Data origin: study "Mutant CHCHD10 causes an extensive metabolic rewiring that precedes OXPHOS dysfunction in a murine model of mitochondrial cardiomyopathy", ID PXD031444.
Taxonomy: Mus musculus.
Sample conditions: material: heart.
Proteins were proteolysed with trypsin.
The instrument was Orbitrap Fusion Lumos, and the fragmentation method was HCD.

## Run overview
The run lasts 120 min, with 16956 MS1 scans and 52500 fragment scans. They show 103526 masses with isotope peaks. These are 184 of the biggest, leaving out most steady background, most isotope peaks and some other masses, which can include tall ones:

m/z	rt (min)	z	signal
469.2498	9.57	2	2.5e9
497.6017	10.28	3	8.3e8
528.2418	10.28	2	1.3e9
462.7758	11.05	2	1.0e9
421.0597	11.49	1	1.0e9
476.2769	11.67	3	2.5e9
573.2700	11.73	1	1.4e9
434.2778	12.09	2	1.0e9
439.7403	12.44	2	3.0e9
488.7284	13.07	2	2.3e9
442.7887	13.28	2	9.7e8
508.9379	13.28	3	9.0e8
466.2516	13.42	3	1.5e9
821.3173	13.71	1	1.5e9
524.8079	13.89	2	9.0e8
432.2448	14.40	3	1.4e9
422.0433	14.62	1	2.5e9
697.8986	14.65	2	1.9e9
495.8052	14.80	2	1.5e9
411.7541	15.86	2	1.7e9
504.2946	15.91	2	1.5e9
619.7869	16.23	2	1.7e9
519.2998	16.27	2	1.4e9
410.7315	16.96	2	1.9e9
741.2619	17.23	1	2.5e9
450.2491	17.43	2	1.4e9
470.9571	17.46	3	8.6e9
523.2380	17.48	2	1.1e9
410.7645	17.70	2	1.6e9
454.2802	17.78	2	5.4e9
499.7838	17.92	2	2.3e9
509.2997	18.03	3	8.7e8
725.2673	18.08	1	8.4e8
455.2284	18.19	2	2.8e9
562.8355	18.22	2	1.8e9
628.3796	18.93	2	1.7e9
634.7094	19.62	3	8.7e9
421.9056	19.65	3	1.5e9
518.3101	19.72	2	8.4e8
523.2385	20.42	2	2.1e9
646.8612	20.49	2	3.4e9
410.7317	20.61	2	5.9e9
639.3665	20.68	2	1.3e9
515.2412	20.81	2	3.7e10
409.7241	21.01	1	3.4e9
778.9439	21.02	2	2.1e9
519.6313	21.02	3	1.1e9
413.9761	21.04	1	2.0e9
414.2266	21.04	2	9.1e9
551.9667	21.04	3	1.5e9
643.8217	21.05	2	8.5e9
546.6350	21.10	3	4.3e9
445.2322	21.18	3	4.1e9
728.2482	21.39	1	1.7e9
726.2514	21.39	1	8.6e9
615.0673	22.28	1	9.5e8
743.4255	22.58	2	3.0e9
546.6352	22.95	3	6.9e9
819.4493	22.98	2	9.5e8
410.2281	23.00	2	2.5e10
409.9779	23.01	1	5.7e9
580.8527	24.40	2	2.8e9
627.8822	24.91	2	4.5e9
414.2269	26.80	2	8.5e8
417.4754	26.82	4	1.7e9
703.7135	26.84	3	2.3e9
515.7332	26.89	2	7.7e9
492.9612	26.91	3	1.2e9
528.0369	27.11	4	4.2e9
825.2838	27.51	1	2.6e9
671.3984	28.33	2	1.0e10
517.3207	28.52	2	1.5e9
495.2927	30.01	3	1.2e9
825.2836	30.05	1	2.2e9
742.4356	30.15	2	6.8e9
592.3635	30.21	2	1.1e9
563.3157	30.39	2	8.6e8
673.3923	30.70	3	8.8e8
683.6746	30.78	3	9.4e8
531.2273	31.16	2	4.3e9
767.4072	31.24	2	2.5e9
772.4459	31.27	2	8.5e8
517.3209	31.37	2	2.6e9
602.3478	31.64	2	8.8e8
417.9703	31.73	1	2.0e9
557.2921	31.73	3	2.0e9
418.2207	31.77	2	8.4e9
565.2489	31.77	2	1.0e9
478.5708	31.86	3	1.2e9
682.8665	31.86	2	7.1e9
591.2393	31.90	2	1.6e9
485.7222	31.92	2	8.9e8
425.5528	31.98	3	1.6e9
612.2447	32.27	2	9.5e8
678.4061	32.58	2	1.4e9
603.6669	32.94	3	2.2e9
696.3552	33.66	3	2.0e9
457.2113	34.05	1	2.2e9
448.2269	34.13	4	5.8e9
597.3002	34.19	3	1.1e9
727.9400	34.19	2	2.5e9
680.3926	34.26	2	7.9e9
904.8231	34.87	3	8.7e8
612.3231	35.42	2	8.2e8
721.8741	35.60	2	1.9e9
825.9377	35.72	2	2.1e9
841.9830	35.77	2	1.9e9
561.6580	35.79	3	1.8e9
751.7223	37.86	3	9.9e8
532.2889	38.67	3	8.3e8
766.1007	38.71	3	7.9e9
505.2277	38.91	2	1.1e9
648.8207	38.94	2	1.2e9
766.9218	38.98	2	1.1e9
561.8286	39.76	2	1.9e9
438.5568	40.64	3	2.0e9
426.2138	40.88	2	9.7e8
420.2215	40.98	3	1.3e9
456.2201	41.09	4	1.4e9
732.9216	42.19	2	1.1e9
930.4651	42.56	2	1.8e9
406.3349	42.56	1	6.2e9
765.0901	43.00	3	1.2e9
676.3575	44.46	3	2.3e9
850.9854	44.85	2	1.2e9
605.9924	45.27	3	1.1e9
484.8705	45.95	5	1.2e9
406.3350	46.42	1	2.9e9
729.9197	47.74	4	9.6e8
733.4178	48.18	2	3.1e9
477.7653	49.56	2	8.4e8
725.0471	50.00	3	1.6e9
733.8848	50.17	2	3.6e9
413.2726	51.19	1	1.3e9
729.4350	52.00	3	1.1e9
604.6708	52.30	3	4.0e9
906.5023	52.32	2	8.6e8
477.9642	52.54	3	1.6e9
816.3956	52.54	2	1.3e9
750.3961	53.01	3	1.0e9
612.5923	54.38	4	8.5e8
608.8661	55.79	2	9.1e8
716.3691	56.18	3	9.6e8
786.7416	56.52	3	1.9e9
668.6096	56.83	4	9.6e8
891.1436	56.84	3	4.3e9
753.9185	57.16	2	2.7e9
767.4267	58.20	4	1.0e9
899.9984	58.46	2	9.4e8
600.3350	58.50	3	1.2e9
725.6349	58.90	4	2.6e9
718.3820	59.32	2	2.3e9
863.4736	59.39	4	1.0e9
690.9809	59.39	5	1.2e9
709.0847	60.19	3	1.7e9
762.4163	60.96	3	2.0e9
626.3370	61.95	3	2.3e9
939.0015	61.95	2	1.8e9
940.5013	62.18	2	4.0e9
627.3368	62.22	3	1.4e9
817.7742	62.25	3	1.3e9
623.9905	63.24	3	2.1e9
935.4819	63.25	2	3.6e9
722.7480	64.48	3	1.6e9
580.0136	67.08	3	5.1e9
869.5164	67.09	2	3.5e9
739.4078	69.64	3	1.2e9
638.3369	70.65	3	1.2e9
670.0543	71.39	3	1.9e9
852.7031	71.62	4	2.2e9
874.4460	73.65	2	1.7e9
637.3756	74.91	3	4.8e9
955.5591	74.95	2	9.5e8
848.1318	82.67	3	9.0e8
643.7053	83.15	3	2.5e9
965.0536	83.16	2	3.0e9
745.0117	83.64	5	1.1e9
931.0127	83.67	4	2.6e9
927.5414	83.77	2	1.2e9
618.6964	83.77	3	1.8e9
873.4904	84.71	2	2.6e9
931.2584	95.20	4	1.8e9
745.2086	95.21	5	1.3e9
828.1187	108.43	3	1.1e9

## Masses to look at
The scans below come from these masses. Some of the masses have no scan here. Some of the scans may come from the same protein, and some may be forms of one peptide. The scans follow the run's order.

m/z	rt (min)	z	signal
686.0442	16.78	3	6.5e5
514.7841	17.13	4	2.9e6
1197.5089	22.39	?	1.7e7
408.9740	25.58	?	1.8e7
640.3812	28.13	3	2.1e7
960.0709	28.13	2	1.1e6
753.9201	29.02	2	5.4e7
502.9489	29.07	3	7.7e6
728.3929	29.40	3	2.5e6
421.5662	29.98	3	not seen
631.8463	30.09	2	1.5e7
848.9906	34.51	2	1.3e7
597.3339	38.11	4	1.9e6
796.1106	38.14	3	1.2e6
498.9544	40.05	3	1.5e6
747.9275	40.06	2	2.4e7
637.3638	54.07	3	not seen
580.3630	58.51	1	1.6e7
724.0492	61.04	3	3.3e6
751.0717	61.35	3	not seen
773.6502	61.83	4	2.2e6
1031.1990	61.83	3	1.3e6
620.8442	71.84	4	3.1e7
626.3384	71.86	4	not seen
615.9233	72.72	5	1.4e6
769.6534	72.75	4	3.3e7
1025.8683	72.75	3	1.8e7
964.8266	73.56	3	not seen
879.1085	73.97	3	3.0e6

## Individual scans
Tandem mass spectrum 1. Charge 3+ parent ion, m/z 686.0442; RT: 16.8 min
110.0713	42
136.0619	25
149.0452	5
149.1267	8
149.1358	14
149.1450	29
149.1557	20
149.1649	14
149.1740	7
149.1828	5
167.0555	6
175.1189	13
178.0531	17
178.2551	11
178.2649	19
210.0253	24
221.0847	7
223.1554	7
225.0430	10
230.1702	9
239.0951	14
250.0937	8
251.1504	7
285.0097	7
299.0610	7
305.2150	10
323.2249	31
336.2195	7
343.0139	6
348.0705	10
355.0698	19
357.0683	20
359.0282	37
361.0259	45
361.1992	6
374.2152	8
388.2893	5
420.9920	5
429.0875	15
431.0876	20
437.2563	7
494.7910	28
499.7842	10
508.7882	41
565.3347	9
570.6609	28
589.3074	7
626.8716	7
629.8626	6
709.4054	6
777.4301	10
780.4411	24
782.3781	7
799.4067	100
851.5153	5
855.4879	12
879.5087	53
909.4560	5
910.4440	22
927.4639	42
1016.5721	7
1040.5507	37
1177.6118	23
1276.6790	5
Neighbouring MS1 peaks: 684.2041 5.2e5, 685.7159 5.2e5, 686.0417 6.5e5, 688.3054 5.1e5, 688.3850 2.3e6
Plausible peptides:
1. [TMTpro]-TTTTAVHIQPAQEQAR - 99%
Source protein: Titin (Ttn, A2ASS6)
Fragment annotation:
y1 175.1189
y3 374.2152
y7 799.4067
y8 927.4639
y9 1040.5507
y10 1177.6118
y10 2+ 589.3074
y11 1276.6790
b4 709.4054
b5 780.4411
b6 879.5087
b7 1016.5721
b7 2+ 508.7882
b8 2+ 565.3347
b12 2+ 777.4301
y7-NH3 782.3781
y8-H2O 909.4560
y8-NH3 910.4440
b7-H2O 2+ 499.7842
a6 851.5153
int(HI-CO) 223.1554
int(HI) 251.1504
H immonium 110.0713
cleaved tag 305.2150

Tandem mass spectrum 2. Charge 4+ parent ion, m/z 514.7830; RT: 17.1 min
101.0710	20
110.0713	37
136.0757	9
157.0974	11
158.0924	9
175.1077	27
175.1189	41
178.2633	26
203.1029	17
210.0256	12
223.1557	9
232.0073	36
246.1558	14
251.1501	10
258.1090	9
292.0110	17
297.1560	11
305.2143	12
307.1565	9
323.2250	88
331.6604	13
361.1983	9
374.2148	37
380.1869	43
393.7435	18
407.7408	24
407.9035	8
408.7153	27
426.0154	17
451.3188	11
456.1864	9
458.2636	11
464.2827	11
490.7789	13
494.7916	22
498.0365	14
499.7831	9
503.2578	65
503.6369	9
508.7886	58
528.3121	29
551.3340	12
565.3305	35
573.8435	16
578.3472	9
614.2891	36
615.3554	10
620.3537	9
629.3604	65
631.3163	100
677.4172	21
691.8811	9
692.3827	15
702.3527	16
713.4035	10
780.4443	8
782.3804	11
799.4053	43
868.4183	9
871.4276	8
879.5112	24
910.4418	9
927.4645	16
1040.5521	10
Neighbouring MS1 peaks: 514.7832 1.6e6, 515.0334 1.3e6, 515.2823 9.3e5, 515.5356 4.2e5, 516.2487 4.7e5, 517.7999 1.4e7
The same neutral mass as scan 1, in a different charge state and at about the same time. The peaks in common include scan 1's b6, b7 2+, b8 2+, y1, y3, y7, y8 and y9.
Plausible peptides:
1. [TMTpro]-TTTTAVHIQPAQEQAR - 99%
Source protein: Titin (Ttn, A2ASS6)
Fragment annotation:
y1 175.1189
y2 246.1558
y3 374.2148
y4 503.2578
y5 631.3163
y6 702.3527
y7 799.4053
y8 927.4645
y9 1040.5521
b5 780.4443
b6 879.5112
b7 2+ 508.7886
b8 2+ 565.3305
b9 2+ 629.3604
b11 2+ 713.4035
y1-NH3 158.0924
y5-NH3 614.2891
y5-H2O 2+ 307.1565
y7-NH3 782.3804
y8-NH3 910.4418
b7-H2O 2+ 499.7831
b9-H2O 2+ 620.3537
int(TT-CO) 175.1077
int(TT) 203.1029
int(HI-CO) 223.1557
int(HI) 251.1501
int(QE) 258.1090
int(QPA) 297.1560
Q immonium 101.0710
H immonium 110.0713
cleaved tag 305.2143

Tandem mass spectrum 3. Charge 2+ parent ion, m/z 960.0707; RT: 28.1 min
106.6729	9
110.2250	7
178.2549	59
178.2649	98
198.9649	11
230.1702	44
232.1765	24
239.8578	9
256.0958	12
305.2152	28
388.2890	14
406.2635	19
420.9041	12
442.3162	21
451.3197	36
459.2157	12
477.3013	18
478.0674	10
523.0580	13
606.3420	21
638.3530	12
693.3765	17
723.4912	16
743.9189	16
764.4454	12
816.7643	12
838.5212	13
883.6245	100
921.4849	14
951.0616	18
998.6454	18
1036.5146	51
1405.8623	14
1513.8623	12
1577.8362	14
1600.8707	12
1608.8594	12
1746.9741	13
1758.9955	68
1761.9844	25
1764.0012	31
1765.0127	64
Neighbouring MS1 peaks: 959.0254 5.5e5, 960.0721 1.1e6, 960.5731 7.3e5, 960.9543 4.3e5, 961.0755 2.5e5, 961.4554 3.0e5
Plausible peptides:
1. [TMTpro]-TAESVEDK[TMTpro]K[TMTpro] - 99%
Source protein: a variant or close relative of Titin (Ttn, A2ASS6)
Fragment annotation:
y1 451.3197
y2 883.6245
y3 998.6454
y8 1513.8623
b1 406.2635
b2 477.3013
b3 606.3420
b4 693.3765
b6 921.4849
b7 1036.5146
precursor-H2O 2+ 951.0616
cleaved tag 305.2152

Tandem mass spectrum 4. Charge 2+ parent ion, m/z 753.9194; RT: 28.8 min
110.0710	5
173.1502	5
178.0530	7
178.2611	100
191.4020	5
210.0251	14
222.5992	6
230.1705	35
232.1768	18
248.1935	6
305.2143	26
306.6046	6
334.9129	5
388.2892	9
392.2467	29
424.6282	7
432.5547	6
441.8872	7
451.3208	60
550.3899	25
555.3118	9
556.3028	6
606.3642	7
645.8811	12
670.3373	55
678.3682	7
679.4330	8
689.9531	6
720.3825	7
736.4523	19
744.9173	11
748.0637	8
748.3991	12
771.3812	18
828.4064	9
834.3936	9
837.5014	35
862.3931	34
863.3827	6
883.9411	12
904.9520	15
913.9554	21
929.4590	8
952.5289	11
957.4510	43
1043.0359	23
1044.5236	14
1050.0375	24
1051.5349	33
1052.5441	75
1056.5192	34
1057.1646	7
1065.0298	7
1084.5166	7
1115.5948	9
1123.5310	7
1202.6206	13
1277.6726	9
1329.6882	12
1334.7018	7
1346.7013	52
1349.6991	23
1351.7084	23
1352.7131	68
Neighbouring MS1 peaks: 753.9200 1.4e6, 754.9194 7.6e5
Plausible peptides:
1. [TMTpro]-SYDTGEVK[TMTpro] - 99%
Source protein: Titin (Ttn, A2ASS6)
Fragment annotation:
y1 451.3208
y2 550.3899
y3 679.4330
y4 736.4523
y5 837.5014
y6 952.5289
y7 1115.5948
b1 392.2467
b2 555.3118
b3 670.3373
b4 771.3812
b5 828.4064
b6 957.4510
b7 1056.5192
a6 929.4590
precursor-H2O 2+ 744.9173
cleaved tag 305.2143

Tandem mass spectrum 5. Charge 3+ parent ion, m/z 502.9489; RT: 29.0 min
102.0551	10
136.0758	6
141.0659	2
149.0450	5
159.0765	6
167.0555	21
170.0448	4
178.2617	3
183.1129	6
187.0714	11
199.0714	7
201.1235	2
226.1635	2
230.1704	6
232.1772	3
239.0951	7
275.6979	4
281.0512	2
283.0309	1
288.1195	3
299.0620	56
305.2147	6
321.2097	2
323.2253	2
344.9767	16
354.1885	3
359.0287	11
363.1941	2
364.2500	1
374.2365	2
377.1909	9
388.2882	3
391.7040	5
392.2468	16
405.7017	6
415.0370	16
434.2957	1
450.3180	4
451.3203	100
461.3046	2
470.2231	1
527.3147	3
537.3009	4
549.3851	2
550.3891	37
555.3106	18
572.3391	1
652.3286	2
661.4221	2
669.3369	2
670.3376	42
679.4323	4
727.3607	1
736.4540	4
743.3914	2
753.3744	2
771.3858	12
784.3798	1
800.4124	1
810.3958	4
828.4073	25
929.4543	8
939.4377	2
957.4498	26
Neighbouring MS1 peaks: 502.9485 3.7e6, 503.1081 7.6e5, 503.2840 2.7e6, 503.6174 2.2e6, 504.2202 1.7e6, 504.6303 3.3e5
The same neutral mass as scan 4, in a different charge state and at about the same time. Recurring here: that scan's b3, b4, b5, b6, y1, y2, y3 and y4.
Plausible peptides:
1. [TMTpro]-SYDTGEVK[TMTpro] - 99%
Source protein: Titin (Ttn, A2ASS6)
Fragment annotation:
y1 451.3203
y1 2+ 226.1635
y2 550.3891
y2 2+ 275.6979
y3 679.4323
y4 736.4540
b1 392.2468
b2 555.3106
b3 670.3376
b4 771.3858
b5 828.4073
b6 957.4498
y1-NH3 434.2957
y3-H2O 661.4221
b2-H2O 537.3009
b3-H2O 652.3286
b4-H2O 753.3744
b5-H2O 810.3958
b6-H2O 939.4377
a1 364.2500
a2 527.3147
a4 743.3914
a5 800.4124
a6 929.4543
int(TG-H2O) 141.0659
int(TG) 159.0765
int(GE) 187.0714
int(TGE) 288.1195
E immonium 102.0551
Y immonium 136.0758
cleaved tag 305.2147

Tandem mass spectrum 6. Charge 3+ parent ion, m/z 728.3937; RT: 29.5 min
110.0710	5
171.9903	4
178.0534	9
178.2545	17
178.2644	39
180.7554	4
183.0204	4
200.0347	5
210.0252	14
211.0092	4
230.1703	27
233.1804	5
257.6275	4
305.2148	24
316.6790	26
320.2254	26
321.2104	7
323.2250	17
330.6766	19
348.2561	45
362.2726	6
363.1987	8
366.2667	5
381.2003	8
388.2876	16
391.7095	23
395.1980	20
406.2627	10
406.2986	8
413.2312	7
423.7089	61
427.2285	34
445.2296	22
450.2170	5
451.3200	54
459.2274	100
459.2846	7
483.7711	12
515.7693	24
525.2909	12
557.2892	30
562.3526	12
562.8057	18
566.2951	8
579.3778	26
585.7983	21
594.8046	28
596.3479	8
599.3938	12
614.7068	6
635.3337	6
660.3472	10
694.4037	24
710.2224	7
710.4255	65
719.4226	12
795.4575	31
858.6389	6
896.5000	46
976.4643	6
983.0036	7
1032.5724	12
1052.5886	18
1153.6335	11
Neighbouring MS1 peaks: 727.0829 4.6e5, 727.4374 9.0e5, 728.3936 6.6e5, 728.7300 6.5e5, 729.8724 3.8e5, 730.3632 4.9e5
Plausible peptides:
1. [TMTpro]-M[Oxidation]AHEGALTGVTTDQK[TMTpro] - 99%
Source protein: Titin (Ttn, A2ASS6)
Fragment annotation:
y1 451.3200
y2 579.3778
y3 694.4037
y4 795.4575
y5 896.5000
y7 1052.5886
y8 1153.6335
b3 660.3472
b3 2+ 330.6766
b4 2+ 395.1980
b5 2+ 423.7089
b6 2+ 459.2274
b7 2+ 515.7693
b8 2+ 566.2951
b9 2+ 594.8046
y2-NH3 562.3526
b3-CH4SO 596.3479
b6-H2O 2+ 450.2170
b8-H2O 2+ 557.2892
b9-H2O 2+ 585.7983
b10-H2O 2+ 635.3337
H immonium 110.0710
cleaved tag 305.2148

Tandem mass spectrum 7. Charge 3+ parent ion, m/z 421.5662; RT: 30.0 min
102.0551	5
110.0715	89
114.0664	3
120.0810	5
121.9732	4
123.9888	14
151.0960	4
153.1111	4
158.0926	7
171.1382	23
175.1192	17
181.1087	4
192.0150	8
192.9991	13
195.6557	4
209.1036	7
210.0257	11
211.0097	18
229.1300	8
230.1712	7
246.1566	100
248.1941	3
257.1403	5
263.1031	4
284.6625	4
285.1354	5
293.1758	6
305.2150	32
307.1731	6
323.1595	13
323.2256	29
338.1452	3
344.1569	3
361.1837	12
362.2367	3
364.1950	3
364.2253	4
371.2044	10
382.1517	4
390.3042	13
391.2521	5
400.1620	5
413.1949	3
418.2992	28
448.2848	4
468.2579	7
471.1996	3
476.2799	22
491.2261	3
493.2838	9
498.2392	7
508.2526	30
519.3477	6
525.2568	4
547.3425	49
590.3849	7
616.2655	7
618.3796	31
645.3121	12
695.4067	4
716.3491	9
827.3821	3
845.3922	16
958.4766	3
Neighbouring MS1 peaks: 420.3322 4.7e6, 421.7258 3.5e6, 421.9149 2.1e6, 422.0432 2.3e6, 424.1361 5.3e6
Plausible peptides:
1. [TMTpro]-IEAHFDAR - 99%
Source protein: Titin (Ttn, A2ASS6)
Fragment annotation:
y1 175.1192
y2 246.1566
y3 361.1837
y4 508.2526
y5 645.3121
y5 2+ 323.1595
y6 716.3491
y7 845.3922
b1 418.2992
b2 547.3425
b3 618.3796
y1-NH3 158.0926
y2-NH3 229.1300
y3-NH3 344.1569
y4-NH3 491.2261
y7-H2O 827.3821
a1 390.3042
a2 519.3477
a3 590.3849
int(AH-CO) 181.1087
int(AH) 209.1036
int(HF-CO) 257.1403
int(FD) 263.1031
int(HF) 285.1354
int(EAH) 338.1452
int(HFD) 400.1620
int(AHFD) 471.1996
E immonium 102.0551
H immonium 110.0715
F immonium 120.0810
cleaved tag 305.2150

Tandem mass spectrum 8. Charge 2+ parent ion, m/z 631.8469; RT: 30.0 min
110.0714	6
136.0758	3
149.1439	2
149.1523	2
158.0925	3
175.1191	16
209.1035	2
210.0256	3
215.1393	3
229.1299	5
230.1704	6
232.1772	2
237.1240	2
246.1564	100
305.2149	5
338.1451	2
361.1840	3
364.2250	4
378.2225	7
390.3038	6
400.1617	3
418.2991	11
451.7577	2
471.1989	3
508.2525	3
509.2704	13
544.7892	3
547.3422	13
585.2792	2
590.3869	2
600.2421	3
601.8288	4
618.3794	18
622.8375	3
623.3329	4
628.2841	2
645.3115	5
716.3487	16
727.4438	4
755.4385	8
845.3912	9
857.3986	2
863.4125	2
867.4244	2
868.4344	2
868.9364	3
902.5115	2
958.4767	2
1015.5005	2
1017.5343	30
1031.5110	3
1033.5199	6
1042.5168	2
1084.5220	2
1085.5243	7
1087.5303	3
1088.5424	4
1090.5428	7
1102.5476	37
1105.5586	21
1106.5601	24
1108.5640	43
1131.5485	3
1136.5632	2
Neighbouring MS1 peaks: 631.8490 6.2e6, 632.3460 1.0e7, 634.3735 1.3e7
Same neutral mass as scan 7, in a different charge state and at about the same time. Shared peaks include that scan's b3, y1, y2, y3, y4, y5, y6 and y7.
Plausible peptides:
1. [TMTpro]-IEAHFDAR - 99%
Source protein: Titin (Ttn, A2ASS6)
Fragment annotation:
y1 175.1191
y2 246.1564
y3 361.1840
y4 508.2525
y5 645.3115
y6 716.3487
y7 845.3912
b1 418.2991
b2 547.3422
b3 618.3794
b4 755.4385
b4 2+ 378.2225
b5 902.5115
b5 2+ 451.7577
b6 1017.5343
b6 2+ 509.2704
b7 2+ 544.7892
y1-NH3 158.0925
y2-NH3 229.1299
y5-NH3 628.2841
a1 390.3038
a3 590.3869
a4 727.4438
precursor-H2O 2+ 622.8375
precursor-NH3 2+ 623.3329
int(AH) 209.1035
int(EAH) 338.1451
int(HFD) 400.1617
int(AHFD) 471.1989
H immonium 110.0714
cleaved tag 305.2149

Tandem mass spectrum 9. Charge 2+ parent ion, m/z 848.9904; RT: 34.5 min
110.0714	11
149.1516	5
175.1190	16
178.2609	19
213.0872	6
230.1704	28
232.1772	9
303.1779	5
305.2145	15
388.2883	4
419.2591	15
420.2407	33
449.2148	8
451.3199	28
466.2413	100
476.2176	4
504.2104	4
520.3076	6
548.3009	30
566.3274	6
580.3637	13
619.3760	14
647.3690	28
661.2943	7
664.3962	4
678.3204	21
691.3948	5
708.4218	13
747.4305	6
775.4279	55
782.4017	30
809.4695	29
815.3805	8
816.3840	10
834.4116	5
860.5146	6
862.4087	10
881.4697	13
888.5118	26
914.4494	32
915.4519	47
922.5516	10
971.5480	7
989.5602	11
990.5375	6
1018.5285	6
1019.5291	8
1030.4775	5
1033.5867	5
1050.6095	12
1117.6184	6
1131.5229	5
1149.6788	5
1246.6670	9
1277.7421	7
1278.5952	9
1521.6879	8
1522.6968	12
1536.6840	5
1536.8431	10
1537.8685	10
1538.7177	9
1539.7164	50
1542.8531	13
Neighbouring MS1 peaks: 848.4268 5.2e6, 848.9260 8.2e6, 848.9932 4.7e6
Plausible peptides:
1. [TMTpro]-DQVQITQEK[TMTpro] - 99%
Source protein: Titin (Ttn, A2ASS6)
Fragment annotation:
y1 451.3199
y2 580.3637
y3 708.4218
y4 809.4695
y5 922.5516
y6 1050.6095
y7 1149.6788
y8 1277.7421
b1 420.2407
b2 548.3009
b3 647.3690
b4 775.4279
b5 888.5118
b6 989.5602
b7 1117.6184
b8 1246.6670
y3-NH3 691.3948
y6-NH3 1033.5867
b6-H2O 971.5480
a2 520.3076
a3 619.3760
a4 747.4305
a5 860.5146
cleaved tag 305.2145
Probably co-isolated: [TMTpro]-NFTDVHPDYGAR (2+, m/z 848.42): y1 175.1190, y3 303.1779, y4 466.2413, b2 566.3274, y6 678.3204, b4 782.4017, y7 815.3805, b5 881.4697, y8 914.4494, b6 1018.5285

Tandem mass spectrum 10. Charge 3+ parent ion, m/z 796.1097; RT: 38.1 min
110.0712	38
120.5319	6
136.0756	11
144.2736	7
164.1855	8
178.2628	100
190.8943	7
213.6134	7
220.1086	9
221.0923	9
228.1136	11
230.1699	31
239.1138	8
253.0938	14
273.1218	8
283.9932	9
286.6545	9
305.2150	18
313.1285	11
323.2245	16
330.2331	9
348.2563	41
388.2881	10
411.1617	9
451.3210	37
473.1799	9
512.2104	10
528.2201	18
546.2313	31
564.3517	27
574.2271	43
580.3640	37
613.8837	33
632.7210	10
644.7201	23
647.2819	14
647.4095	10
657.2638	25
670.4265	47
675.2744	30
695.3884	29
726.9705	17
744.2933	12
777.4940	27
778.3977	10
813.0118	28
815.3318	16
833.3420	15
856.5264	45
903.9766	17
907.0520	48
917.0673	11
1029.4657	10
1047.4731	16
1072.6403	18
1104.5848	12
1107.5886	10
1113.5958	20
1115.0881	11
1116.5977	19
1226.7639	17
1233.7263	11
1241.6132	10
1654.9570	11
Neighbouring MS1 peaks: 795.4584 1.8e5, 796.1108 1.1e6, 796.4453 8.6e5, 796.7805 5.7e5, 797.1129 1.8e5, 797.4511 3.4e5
Plausible peptides:
1. YGTDHTSATLIVK[TMTpro]DEK[TMTpro] - 99%
Source protein: Titin (Ttn, A2ASS6)
Fragment annotation:
y1 451.3210
y2 580.3640
y3 695.3884
y4 2+ 564.3517
y5 1226.7639
y5 2+ 613.8837
y6 2+ 670.4265
y7 2+ 726.9705
y8 2+ 777.4940
y9 2+ 813.0118
y10 2+ 856.5264
y11 2+ 907.0520
b2 221.0923
b5 574.2271
b6 675.2744
b8 833.3420
b10 1047.4731
b14 2+ 903.9766
b6-H2O 657.2638
b7-H2O 744.2933
b8-H2O 815.3318
b10-H2O 1029.4657
b12-H2O 1241.6132
a5 546.2313
a6 647.2819
int(HT) 239.1138
int(DH) 253.0938
int(GTDH) 411.1617
int(VK[TMTpro]D) 647.4095
H immonium 110.0712
Y immonium 136.0756
cleaved tag 305.2150

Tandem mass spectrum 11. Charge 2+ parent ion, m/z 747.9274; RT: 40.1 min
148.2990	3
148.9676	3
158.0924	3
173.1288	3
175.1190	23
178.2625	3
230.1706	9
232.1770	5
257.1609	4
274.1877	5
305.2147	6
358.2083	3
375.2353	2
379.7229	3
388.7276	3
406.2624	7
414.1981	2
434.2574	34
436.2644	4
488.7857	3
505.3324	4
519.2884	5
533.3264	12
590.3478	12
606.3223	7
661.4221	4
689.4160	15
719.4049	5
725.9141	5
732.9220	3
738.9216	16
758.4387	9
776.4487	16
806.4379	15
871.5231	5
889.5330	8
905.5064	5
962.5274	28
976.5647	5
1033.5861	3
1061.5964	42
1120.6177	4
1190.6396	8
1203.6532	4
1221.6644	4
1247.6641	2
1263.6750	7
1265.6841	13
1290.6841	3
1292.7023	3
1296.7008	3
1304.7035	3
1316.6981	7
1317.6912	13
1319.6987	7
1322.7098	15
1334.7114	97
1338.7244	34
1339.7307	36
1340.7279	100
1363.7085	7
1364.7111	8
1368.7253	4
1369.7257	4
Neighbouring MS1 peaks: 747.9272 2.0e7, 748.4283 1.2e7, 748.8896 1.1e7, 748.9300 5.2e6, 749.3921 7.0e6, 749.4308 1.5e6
Plausible peptides:
1. [TMTpro]-EVGVSISGSTVR - 99%
Source protein: Titin (Ttn, A2ASS6)
Fragment annotation:
y1 175.1190
y2 274.1877
y3 375.2353
y5 519.2884
y6 606.3223
y7 719.4049
y8 806.4379
y9 905.5064
y10 962.5274
y11 1061.5964
b1 434.2574
b2 533.3264
b3 590.3478
b4 689.4160
b5 776.4487
b6 889.5330
b7 976.5647
b8 1033.5861
b9 1120.6177
b10 1221.6644
y1-NH3 158.0924
y2-NH3 257.1609
y3-NH3 358.2083
b5-H2O 758.4387
b6-H2O 871.5231
b10-H2O 1203.6532
a1 406.2624
a2 505.3324
a4 661.4221
precursor-H2O 2+ 738.9216
cleaved tag 305.2147

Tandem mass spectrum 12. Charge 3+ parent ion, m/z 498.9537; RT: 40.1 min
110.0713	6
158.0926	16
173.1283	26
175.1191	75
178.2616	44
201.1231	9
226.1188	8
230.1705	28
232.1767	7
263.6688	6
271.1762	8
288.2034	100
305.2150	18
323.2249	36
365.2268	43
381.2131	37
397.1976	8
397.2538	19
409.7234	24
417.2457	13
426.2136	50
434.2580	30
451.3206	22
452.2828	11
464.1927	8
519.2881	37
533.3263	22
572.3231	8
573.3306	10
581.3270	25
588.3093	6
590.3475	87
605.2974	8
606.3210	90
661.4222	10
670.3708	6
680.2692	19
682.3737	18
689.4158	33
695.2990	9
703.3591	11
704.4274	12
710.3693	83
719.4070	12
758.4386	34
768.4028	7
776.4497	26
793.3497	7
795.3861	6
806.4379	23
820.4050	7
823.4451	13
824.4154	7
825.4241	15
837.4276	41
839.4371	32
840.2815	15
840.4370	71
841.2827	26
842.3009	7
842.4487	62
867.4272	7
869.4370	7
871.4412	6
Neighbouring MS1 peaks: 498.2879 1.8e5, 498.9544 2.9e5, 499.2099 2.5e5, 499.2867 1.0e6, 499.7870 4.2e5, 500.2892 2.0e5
The same neutral mass as scan 11, in a different charge state and at about the same time. The peaks in common include scan 11's b3, b4, b5, y1, y5, y6, y7 and y8.
Plausible peptides:
1. [TMTpro]-EVGVSISGSTVR - 99%
Source protein: Titin (Ttn, A2ASS6)
Fragment annotation:
y1 175.1191
y5 519.2881
y6 606.3210
y7 719.4070
y8 806.4379
b1 434.2580
b2 533.3263
b3 590.3475
b4 689.4158
b5 776.4497
y1-NH3 158.0926
y6-H2O 588.3093
b5-H2O 758.4386
a4 661.4222
cleaved tag 305.2150
Probably co-isolated: [TMTpro]-AAGSLLTDEC[Carbamidomethyl]R (3+, m/z 499.60): y3 464.1927, y5 680.2692, b5 704.4274, y6 793.3497

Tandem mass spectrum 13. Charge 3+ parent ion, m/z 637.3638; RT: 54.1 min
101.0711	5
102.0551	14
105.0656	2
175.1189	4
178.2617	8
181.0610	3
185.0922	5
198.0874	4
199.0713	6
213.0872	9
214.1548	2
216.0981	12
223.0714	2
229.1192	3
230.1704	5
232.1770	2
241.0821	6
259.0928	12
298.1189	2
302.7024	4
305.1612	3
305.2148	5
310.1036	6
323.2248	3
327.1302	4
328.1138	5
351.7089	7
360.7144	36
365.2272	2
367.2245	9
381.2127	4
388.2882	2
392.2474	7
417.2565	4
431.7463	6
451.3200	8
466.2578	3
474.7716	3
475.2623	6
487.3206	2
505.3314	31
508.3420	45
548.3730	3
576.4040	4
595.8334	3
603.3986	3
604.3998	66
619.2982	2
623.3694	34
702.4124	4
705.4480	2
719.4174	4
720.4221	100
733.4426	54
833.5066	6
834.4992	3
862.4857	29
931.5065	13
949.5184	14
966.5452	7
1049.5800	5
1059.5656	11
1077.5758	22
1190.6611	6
Plausible peptides:
1. [TMTpro]-SLVEESQLPDGK[TMTpro] - 99%
Source protein: Titin (Ttn, A2ASS6)
Fragment annotation:
y1 451.3200
y2 508.3420
y3 623.3694
y4 720.4221
y4 2+ 360.7144
y5 833.5066
y5 2+ 417.2565
b1 392.2474
b2 505.3314
b3 604.3998
b4 733.4426
b5 862.4857
b6 949.5184
b7 1077.5758
b8 1190.6611
y4-H2O 702.4124
y4-H2O 2+ 351.7089
b2-H2O 487.3206
b6-H2O 931.5065
b7-H2O 1059.5656
a3 576.4040
a4 705.4480
a7 1049.5800
int(PD-CO) 185.0922
int(SQ-H2O) 198.0874
int(PD) 213.0872
int(SQ) 216.0981
int(VE) 229.1192
int(EE-H2O) 241.0821
int(EE) 259.0928
Q immonium 101.0711
E immonium 102.0551
cleaved tag 305.2148

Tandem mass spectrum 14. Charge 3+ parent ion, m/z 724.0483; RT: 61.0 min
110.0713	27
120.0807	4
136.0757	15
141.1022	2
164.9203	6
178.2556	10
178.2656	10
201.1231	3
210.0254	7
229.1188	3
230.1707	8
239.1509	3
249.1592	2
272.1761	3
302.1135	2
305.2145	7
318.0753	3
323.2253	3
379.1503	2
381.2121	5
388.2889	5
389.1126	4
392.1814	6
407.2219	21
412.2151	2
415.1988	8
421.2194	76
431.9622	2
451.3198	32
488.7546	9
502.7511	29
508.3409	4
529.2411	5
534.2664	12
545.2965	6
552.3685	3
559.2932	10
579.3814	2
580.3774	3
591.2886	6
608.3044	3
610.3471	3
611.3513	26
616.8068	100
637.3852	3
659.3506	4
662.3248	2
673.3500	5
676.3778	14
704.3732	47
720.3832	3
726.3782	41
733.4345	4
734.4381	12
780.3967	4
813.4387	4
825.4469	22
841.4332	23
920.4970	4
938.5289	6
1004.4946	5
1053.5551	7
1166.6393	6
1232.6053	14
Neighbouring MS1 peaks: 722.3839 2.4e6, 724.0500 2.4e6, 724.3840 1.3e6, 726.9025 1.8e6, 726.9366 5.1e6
Plausible peptides:
1. VRYDGIHYLDIVDC[Carbamidomethyl]K[TMTpro] - 99%
Source protein: Titin (Ttn, A2ASS6)
Fragment annotation:
y1 451.3198
y2 611.3513
y3 726.3782
y4 825.4469
y5 938.5289
y6 1053.5551
y7 1166.6393
b4 534.2664
b5 591.2886
b6 704.3732
b7 841.4332
b7 2+ 421.2194
b8 1004.4946
b8 2+ 502.7511
b9 2+ 559.2932
b10 1232.6053
b10 2+ 616.8068
b11 2+ 673.3500
b13 2+ 780.3967
b2-NH3 239.1509
b2-NH3 2+ 120.0807
b7-H2O 2+ 412.2151
a6 676.3778
a7 813.4387
int(LD-CO) 201.1231
int(LD) 229.1188
int(YLD) 392.1814
int(HYLD) 529.2411
H immonium 110.0713
Y immonium 136.0757
cleaved tag 305.2145

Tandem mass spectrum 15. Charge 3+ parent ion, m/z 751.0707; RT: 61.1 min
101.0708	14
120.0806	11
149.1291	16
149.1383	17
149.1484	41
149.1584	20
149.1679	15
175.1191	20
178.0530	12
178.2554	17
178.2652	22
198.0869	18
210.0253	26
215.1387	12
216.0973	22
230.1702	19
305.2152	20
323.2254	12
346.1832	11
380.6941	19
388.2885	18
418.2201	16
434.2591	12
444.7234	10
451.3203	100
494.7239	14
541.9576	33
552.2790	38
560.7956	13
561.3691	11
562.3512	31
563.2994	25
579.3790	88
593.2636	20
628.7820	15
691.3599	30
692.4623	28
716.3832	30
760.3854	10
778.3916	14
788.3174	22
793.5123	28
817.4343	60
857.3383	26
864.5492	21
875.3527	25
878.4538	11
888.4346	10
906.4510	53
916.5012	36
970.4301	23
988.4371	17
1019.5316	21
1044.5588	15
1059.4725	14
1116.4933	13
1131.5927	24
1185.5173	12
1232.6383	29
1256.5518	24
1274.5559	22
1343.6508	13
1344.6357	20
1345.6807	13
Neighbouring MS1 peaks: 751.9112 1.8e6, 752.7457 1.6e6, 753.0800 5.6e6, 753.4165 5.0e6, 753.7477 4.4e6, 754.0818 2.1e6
Plausible peptides:
1. TEHGYEASIAGSAIATLQK[TMTpro] - 99%
Source protein: Titin (Ttn, A2ASS6)
Fragment annotation:
y1 451.3203
y2 579.3790
y3 692.4623
y4 793.5123
y5 864.5492
b7 788.3174
b8 875.3527
b9 988.4371
b9 2+ 494.7239
b10 1059.4725
b11 1116.4933
b13 1274.5559
y2-H2O 561.3691
y2-NH3 562.3512
b8-H2O 857.3383
b9-H2O 970.4301
b12-H2O 1185.5173
b12-H2O 2+ 593.2636
b13-H2O 1256.5518
b13-H2O 2+ 628.7820
int(AGS-H2O) 198.0869
int(AGS) 216.0973
Q immonium 101.0708
cleaved tag 305.2152

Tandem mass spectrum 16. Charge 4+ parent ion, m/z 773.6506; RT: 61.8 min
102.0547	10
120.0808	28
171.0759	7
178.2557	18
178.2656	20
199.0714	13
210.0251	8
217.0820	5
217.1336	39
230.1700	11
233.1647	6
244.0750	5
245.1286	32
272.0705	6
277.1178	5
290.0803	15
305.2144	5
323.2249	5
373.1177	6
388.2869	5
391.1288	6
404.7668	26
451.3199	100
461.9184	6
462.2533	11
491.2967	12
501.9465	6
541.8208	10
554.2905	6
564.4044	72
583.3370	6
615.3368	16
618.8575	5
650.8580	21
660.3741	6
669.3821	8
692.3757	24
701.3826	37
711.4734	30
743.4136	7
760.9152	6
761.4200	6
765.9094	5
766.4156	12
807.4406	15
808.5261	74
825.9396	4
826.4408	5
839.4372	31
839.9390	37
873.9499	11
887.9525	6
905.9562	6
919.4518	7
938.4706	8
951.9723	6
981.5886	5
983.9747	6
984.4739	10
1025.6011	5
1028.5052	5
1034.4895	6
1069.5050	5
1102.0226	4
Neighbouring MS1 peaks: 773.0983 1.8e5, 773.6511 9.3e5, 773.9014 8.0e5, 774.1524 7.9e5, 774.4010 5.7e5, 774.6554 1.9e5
Plausible peptides:
1. [TMTpro]-EK[TMTpro]DTM[Oxidation]ATFEC[Carbamidomethyl]ETSEPFIK[TMTpro] - 99%
Source protein: Titin (Ttn, A2ASS6)
Fragment annotation:
y1 451.3199
y2 564.4044
y3 711.4734
y4 808.5261
y4 2+ 404.7668
b3 981.5886
b3 2+ 491.2967
b4 2+ 541.8208
b5 2+ 615.3368
b6 2+ 650.8580
b7 2+ 701.3826
b9 2+ 839.4372
b10 2+ 919.4518
b11 2+ 983.9747
b12 2+ 1034.4895
b7-H2O 2+ 692.3757
b8-H2O 2+ 765.9094
b13-NH3 2+ 1069.5050
int(DT-H2O) 199.0714
int(DT) 217.0820
int(PF-CO) 217.1336
int(PF) 245.1286
int(EC[Carbamidomethyl]-H2O) 272.0705
int(FE) 277.1178
int(EC[Carbamidomethyl]) 290.0803
int(C[Carbamidomethyl]ET-H2O) 373.1177
int(C[Carbamidomethyl]ET) 391.1288
E immonium 102.0547
F immonium 120.0808
cleaved tag 305.2144
b9 2+ M+1 839.9390
b11 2+ M+1 984.4739

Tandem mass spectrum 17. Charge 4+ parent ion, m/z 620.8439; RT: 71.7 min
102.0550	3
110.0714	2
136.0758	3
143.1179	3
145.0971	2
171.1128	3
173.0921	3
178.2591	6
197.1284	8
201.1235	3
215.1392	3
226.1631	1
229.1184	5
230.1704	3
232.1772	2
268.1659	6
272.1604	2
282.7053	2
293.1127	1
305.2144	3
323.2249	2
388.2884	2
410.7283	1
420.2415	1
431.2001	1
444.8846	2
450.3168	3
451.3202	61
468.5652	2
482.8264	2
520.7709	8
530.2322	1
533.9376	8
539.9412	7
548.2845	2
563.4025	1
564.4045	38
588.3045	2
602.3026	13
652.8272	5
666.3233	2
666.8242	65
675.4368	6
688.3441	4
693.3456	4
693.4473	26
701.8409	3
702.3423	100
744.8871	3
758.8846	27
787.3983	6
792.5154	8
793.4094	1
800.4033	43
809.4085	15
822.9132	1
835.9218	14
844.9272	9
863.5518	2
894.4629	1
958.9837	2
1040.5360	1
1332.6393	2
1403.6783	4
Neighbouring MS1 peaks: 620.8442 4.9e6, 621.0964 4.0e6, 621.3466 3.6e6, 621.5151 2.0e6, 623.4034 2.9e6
Plausible peptides:
1. [TMTpro]-RTEEGYYEAITAVELK[TMTpro] - 99%
Source protein: Titin (Ttn, A2ASS6)
Fragment annotation:
y1 451.3202
y1 2+ 226.1631
y2 564.4045
y2 2+ 282.7053
y3 693.4473
y4 792.5154
y5 863.5518
b4 2+ 410.7283
b6 1040.5360
b6 2+ 520.7709
b7 2+ 602.3026
b8 1332.6393
b8 2+ 666.8242
b9 1403.6783
b9 2+ 702.3423
b10 2+ 758.8846
b11 2+ 809.4085
b12 2+ 844.9272
b13 2+ 894.4629
b14 2+ 958.9837
y3-H2O 675.4368
b11-H2O 2+ 800.4033
b12-H2O 2+ 835.9218
int(AV-CO) 143.1179
int(TA-CO) 145.0971
int(AV) 171.1128
int(TA) 173.0921
int(IT-H2O) 197.1284
int(VE-CO) 201.1235
int(IT) 215.1392
int(VE) 229.1184
int(TAV) 272.1604
int(YE) 293.1127
E immonium 102.0550
Y immonium 136.0758
cleaved tag 305.2144

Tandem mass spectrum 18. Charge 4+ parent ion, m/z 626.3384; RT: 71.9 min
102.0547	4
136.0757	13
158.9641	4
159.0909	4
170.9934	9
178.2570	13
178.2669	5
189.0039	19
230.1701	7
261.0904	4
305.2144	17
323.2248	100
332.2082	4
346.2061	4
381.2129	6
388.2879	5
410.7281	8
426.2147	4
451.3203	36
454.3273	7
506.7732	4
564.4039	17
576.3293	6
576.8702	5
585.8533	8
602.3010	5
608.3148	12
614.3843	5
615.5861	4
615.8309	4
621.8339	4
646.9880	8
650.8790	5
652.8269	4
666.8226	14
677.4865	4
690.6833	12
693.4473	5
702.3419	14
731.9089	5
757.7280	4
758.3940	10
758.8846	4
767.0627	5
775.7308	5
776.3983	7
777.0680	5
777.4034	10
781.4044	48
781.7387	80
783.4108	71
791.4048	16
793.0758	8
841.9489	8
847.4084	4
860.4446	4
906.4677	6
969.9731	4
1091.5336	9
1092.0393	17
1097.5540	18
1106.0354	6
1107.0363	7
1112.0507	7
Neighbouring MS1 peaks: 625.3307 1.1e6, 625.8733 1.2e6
Against scan 17, this peptide measures about 21.98 Da heavier. Recurring here: that scan's b4 2+, b7 2+, b8 2+, b9 2+, b10 2+, y1 and y2. Shifted by that mass, divided by the ion's charge: scan 17's b14 2+ to 969.9731.
Plausible peptides:
1. [TMTpro]-RTEEGYYEAITAVELK[TMTpro] and a sodium ion in place of a proton (+21.982 Da), position not fixed by the fragments - 90%
Source protein: Titin (Ttn, A2ASS6)
Fragment annotation:
y1 451.3203
y2 564.4039
y8 2+ 585.8533
y10 2+ 731.9089
y12 2+ 841.9489
y13 2+ 906.4677
b3 2+ 346.2061
b4 2+ 410.7281
b7 2+ 602.3010
b8 2+ 666.8226
b9 2+ 702.3419
b10 2+ 758.8846
b14 2+ 969.9731
b5-NH3 860.4446
precursor-H2O 4+ 621.8339
E immonium 102.0547
Y immonium 136.0757
cleaved tag 305.2144

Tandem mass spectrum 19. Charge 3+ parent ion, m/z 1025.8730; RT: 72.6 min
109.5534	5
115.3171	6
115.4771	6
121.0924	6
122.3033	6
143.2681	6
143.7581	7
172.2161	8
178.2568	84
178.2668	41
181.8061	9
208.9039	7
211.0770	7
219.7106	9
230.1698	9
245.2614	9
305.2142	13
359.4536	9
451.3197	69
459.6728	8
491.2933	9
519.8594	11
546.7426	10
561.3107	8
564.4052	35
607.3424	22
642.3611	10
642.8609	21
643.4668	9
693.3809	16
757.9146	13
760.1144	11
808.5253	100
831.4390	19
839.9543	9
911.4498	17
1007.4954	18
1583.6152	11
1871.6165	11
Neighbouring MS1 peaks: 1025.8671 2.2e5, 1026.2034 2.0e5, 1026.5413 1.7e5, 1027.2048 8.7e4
Relative to scan 16, the neutral mass is about 15.98 Da lighter. Recurring here: that scan's b3 2+, y1, y2 and y4. Moved by the same mass, divided by the ion's charge: scan 16's b5 2+ to 607.3424, b6 2+ to 642.8609, b7 2+ to 693.3809, b9 2+ to 831.4390, b10 2+ to 911.4498.
Plausible peptides:
1. [TMTpro]-EK[TMTpro]DTMATFEC[Carbamidomethyl]ETSEPFIK[TMTpro] - 99%
Source protein: Titin (Ttn, A2ASS6)
Fragment annotation:
y1 451.3197
y2 564.4052
y4 808.5253
b3 2+ 491.2933
b5 2+ 607.3424
b6 2+ 642.8609
b7 2+ 693.3809
b9 2+ 831.4390
b10 2+ 911.4498
b8-H2O 2+ 757.9146
cleaved tag 305.2142

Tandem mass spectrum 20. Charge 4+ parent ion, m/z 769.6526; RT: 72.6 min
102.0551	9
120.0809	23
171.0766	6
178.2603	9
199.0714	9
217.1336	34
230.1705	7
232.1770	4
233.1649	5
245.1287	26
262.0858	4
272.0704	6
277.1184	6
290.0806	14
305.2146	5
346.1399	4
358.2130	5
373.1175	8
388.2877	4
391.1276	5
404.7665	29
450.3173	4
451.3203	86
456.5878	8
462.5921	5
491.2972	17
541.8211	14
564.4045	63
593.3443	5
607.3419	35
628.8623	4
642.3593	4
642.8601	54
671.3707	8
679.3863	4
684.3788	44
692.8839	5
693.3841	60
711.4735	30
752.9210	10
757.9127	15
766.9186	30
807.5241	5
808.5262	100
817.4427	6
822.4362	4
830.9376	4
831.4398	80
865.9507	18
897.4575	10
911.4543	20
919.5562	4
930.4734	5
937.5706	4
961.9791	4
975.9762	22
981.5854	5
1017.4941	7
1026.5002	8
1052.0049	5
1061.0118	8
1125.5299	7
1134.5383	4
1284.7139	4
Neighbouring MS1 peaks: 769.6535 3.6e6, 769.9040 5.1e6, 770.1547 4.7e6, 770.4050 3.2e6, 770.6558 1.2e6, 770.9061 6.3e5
Same neutral mass as scan 19, at another charge and at about the same time. Shared peaks include scan 19's b5 2+, b6 2+, b7 2+, b9 2+, b10 2+, y1, y2 and y4.
Plausible peptides:
1. [TMTpro]-EK[TMTpro]DTMATFEC[Carbamidomethyl]ETSEPFIK[TMTpro] - 98%
Source protein: Titin (Ttn, A2ASS6)
Fragment annotation:
y1 451.3203
y2 564.4045
y3 711.4735
y4 808.5262
y4 2+ 404.7665
y5 937.5706
b3 981.5854
b3 2+ 491.2972
b4 2+ 541.8211
b5 2+ 607.3419
b6 1284.7139
b6 2+ 642.8601
b7 2+ 693.3841
b8 2+ 766.9186
b9 2+ 831.4398
b10 2+ 911.4543
b11 2+ 975.9762
b12 2+ 1026.5002
b14 2+ 1134.5383
y5-H2O 919.5562
b7-H2O 2+ 684.3788
b8-H2O 2+ 757.9127
b9-H2O 2+ 822.4362
b12-H2O 2+ 1017.4941
b13-H2O 2+ 1061.0118
b14-H2O 2+ 1125.5299
int(PF-CO) 217.1336
int(PF) 245.1287
int(EC[Carbamidomethyl]-CO) 262.0858
int(EC[Carbamidomethyl]-H2O) 272.0704
int(FE) 277.1184
int(EC[Carbamidomethyl]) 290.0806
int(PFI) 358.2130
int(C[Carbamidomethyl]ET-H2O) 373.1175
int(C[Carbamidomethyl]ET) 391.1276
E immonium 102.0551
F immonium 120.0809
cleaved tag 305.2146

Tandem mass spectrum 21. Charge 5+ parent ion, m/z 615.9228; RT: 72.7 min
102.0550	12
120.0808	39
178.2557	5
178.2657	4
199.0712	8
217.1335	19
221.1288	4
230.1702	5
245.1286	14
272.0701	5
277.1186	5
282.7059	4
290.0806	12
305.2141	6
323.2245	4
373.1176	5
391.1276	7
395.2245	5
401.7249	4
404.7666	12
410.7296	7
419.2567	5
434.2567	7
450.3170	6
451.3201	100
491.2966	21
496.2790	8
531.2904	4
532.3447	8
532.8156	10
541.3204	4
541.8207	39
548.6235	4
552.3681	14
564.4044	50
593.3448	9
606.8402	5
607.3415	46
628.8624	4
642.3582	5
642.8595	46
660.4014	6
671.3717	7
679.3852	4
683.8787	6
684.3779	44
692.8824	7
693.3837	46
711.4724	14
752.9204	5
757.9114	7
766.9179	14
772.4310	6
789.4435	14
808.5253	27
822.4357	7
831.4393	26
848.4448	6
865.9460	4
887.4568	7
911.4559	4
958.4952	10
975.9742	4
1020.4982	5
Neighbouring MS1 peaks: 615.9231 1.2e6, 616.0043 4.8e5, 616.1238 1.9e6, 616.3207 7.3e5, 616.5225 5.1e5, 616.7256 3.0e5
The same neutral mass as scan 20, at another charge and at about the same time. The peaks in common include that scan's b9 2+, b10 2+, b11 2+, y1, y2, y3, y4 and y4 2+.
Plausible peptides:
1. [TMTpro]-EK[TMTpro]DTMATFEC[Carbamidomethyl]ETSEPFIK[TMTpro] - 99%
Source protein: Titin (Ttn, A2ASS6)
Fragment annotation:
y1 451.3201
y2 564.4044
y2 2+ 282.7059
y3 711.4724
y4 808.5253
y4 2+ 404.7666
b1 434.2567
b3 2+ 491.2966
b4 2+ 541.8207
b5 2+ 607.3415
b6 2+ 642.8595
b7 2+ 693.3837
b8 2+ 766.9179
b9 2+ 831.4393
b10 2+ 911.4559
b11 2+ 975.9742
b4-H2O 2+ 532.8156
b7-H2O 2+ 684.3779
b8-H2O 2+ 757.9114
b9-H2O 2+ 822.4357
int(PF-CO) 217.1335
int(PF) 245.1286
int(EC[Carbamidomethyl]-H2O) 272.0701
int(FE) 277.1186
int(EC[Carbamidomethyl]) 290.0806
int(C[Carbamidomethyl]ET-H2O) 373.1176
int(C[Carbamidomethyl]ET) 391.1276
E immonium 102.0550
F immonium 120.0808
cleaved tag 305.2141

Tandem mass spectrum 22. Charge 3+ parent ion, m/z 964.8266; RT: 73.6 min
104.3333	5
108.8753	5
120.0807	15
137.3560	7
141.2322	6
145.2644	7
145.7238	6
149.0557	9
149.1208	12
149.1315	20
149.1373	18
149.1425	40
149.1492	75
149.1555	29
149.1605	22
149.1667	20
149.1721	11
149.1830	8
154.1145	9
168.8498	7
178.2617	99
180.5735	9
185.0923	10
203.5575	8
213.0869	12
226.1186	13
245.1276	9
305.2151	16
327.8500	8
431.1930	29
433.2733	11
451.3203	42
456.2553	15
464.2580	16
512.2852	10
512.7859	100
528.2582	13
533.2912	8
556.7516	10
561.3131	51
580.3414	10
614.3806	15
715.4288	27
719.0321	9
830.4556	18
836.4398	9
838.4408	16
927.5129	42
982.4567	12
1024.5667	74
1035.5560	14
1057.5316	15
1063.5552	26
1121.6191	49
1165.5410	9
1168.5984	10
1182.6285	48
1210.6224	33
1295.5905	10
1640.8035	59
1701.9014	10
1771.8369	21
Plausible peptides:
1. VRAEPTPSPQFPFADMPPPDTYK[TMTpro] - 99%
Source protein: Titin (Ttn, A2ASS6)
Fragment annotation:
y1 451.3203
y2 614.3806
y3 715.4288
y4 830.4556
y5 927.5129
y5 2+ 464.2580
y6 1024.5667
y6 2+ 512.7859
y7 1121.6191
y7 2+ 561.3131
b4 456.2553
b8 838.4408
b10 1063.5552
b11 1210.6224
b15 1640.8035
b16 1771.8369
b2-NH3 2+ 120.0807
a10 1035.5560
a11 1182.6285
int(PS) 185.0923
int(PD) 213.0869
int(PQ) 226.1186
int(FP) 245.1276
int(PFAD) 431.1930
cleaved tag 305.2151

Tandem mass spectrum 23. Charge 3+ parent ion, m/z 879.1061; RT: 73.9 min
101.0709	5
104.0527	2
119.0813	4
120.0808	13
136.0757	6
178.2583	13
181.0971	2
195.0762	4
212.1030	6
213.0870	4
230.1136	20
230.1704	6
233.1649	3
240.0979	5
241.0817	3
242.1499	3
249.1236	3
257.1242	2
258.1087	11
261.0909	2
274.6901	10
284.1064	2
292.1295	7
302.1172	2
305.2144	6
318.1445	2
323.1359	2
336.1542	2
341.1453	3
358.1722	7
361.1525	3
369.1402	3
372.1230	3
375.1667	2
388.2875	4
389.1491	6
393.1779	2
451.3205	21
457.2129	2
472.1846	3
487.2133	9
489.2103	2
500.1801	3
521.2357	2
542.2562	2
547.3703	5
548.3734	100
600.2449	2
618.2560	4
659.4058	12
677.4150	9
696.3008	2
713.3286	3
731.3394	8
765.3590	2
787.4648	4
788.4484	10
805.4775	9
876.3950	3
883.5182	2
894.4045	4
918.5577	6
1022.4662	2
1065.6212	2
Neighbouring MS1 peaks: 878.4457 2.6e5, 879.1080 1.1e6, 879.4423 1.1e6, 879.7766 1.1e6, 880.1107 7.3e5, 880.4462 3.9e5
Plausible peptides:
1. TQQEMLYQTQMSTFIQEPK[TMTpro] - 99%
Source protein: Titin (Ttn, A2ASS6)
Fragment annotation:
y1 451.3205
y2 548.3734
y2 2+ 274.6901
y3 677.4150
y4 805.4775
y5 918.5577
y6 1065.6212
b2 230.1136
b3 358.1722
b4 487.2133
b5 618.2560
b6 731.3394
b7 894.4045
b8 1022.4662
y3-H2O 659.4058
y4-H2O 787.4648
y4-NH3 788.4484
b2-H2O 212.1030
b2-NH3 213.0870
b3-NH3 341.1453
b5-H2O 600.2449
b6-H2O 713.3286
b7-H2O 876.3950
int(QE-H2O) 240.0979
int(IQ) 242.1499
int(TF) 249.1236
int(QQ) 257.1242
int(QE) 258.1087
int(EM) 261.0909
int(YQ) 292.1295
int(STF-H2O) 318.1445
int(STF) 336.1542
int(TQM) 361.1525
int(YQT-H2O) 375.1667
int(QEM) 389.1491
int(YQT) 393.1779
int(QTQM) 489.2103
int(YQTQ) 521.2357
Q immonium 101.0709
M immonium 104.0527
F immonium 120.0808
Y immonium 136.0757
cleaved tag 305.2144

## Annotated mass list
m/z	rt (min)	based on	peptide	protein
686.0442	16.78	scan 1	[TMTpro]-TTTTAVHIQPAQEQAR	Ttn
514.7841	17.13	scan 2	[TMTpro]-TTTTAVHIQPAQEQAR	Ttn
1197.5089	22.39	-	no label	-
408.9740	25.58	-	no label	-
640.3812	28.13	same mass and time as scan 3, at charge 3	[TMTpro]-TAESVEDK[TMTpro]K[TMTpro]	a variant or close relative of Ttn
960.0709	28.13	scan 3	[TMTpro]-TAESVEDK[TMTpro]K[TMTpro]	a variant or close relative of Ttn
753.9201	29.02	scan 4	[TMTpro]-SYDTGEVK[TMTpro]	Ttn
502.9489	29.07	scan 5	[TMTpro]-SYDTGEVK[TMTpro]	Ttn
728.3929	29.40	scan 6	[TMTpro]-M[Oxidation]AHEGALTGVTTDQK[TMTpro]	Ttn
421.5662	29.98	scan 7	[TMTpro]-IEAHFDAR	Ttn
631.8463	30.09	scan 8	[TMTpro]-IEAHFDAR	Ttn
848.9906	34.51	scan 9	[TMTpro]-DQVQITQEK[TMTpro]	Ttn
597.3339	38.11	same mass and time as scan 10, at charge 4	YGTDHTSATLIVK[TMTpro]DEK[TMTpro]	Ttn
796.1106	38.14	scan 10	YGTDHTSATLIVK[TMTpro]DEK[TMTpro]	Ttn
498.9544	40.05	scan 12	[TMTpro]-EVGVSISGSTVR	Ttn
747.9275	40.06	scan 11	[TMTpro]-EVGVSISGSTVR	Ttn
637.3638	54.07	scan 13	[TMTpro]-SLVEESQLPDGK[TMTpro]	Ttn
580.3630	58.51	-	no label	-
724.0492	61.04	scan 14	VRYDGIHYLDIVDC[Carbamidomethyl]K[TMTpro]	Ttn
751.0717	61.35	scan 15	TEHGYEASIAGSAIATLQK[TMTpro]	Ttn
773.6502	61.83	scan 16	[TMTpro]-EK[TMTpro]DTM[Oxidation]ATFEC[Carbamidomethyl]ETSEPFIK[TMTpro]	Ttn
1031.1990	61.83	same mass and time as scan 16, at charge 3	[TMTpro]-EK[TMTpro]DTM[Oxidation]ATFEC[Carbamidomethyl]ETSEPFIK[TMTpro]	Ttn
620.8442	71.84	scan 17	[TMTpro]-RTEEGYYEAITAVELK[TMTpro]	Ttn
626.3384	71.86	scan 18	[TMTpro]-RTEEGYYEAITAVELK[TMTpro] and a sodium ion in place of a proton (+21.982 Da), position not fixed by the fragments	Ttn
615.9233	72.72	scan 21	[TMTpro]-EK[TMTpro]DTMATFEC[Carbamidomethyl]ETSEPFIK[TMTpro]	Ttn
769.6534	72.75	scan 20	[TMTpro]-EK[TMTpro]DTMATFEC[Carbamidomethyl]ETSEPFIK[TMTpro]	Ttn
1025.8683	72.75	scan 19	[TMTpro]-EK[TMTpro]DTMATFEC[Carbamidomethyl]ETSEPFIK[TMTpro]	Ttn
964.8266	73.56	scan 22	VRAEPTPSPQFPFADMPPPDTYK[TMTpro]	Ttn
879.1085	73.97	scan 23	TQQEMLYQTQMSTFIQEPK[TMTpro]	Ttn

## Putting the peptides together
- Scans 1, 2, 3, 4, 5, 6, 7, 8, 9, 10, 11, 12, 13, 14, 15, 16, 17, 18, 19, 20, 21, 22 and 23: 15 peptides of Titin (Ttn, A2ASS6) or of its close relatives.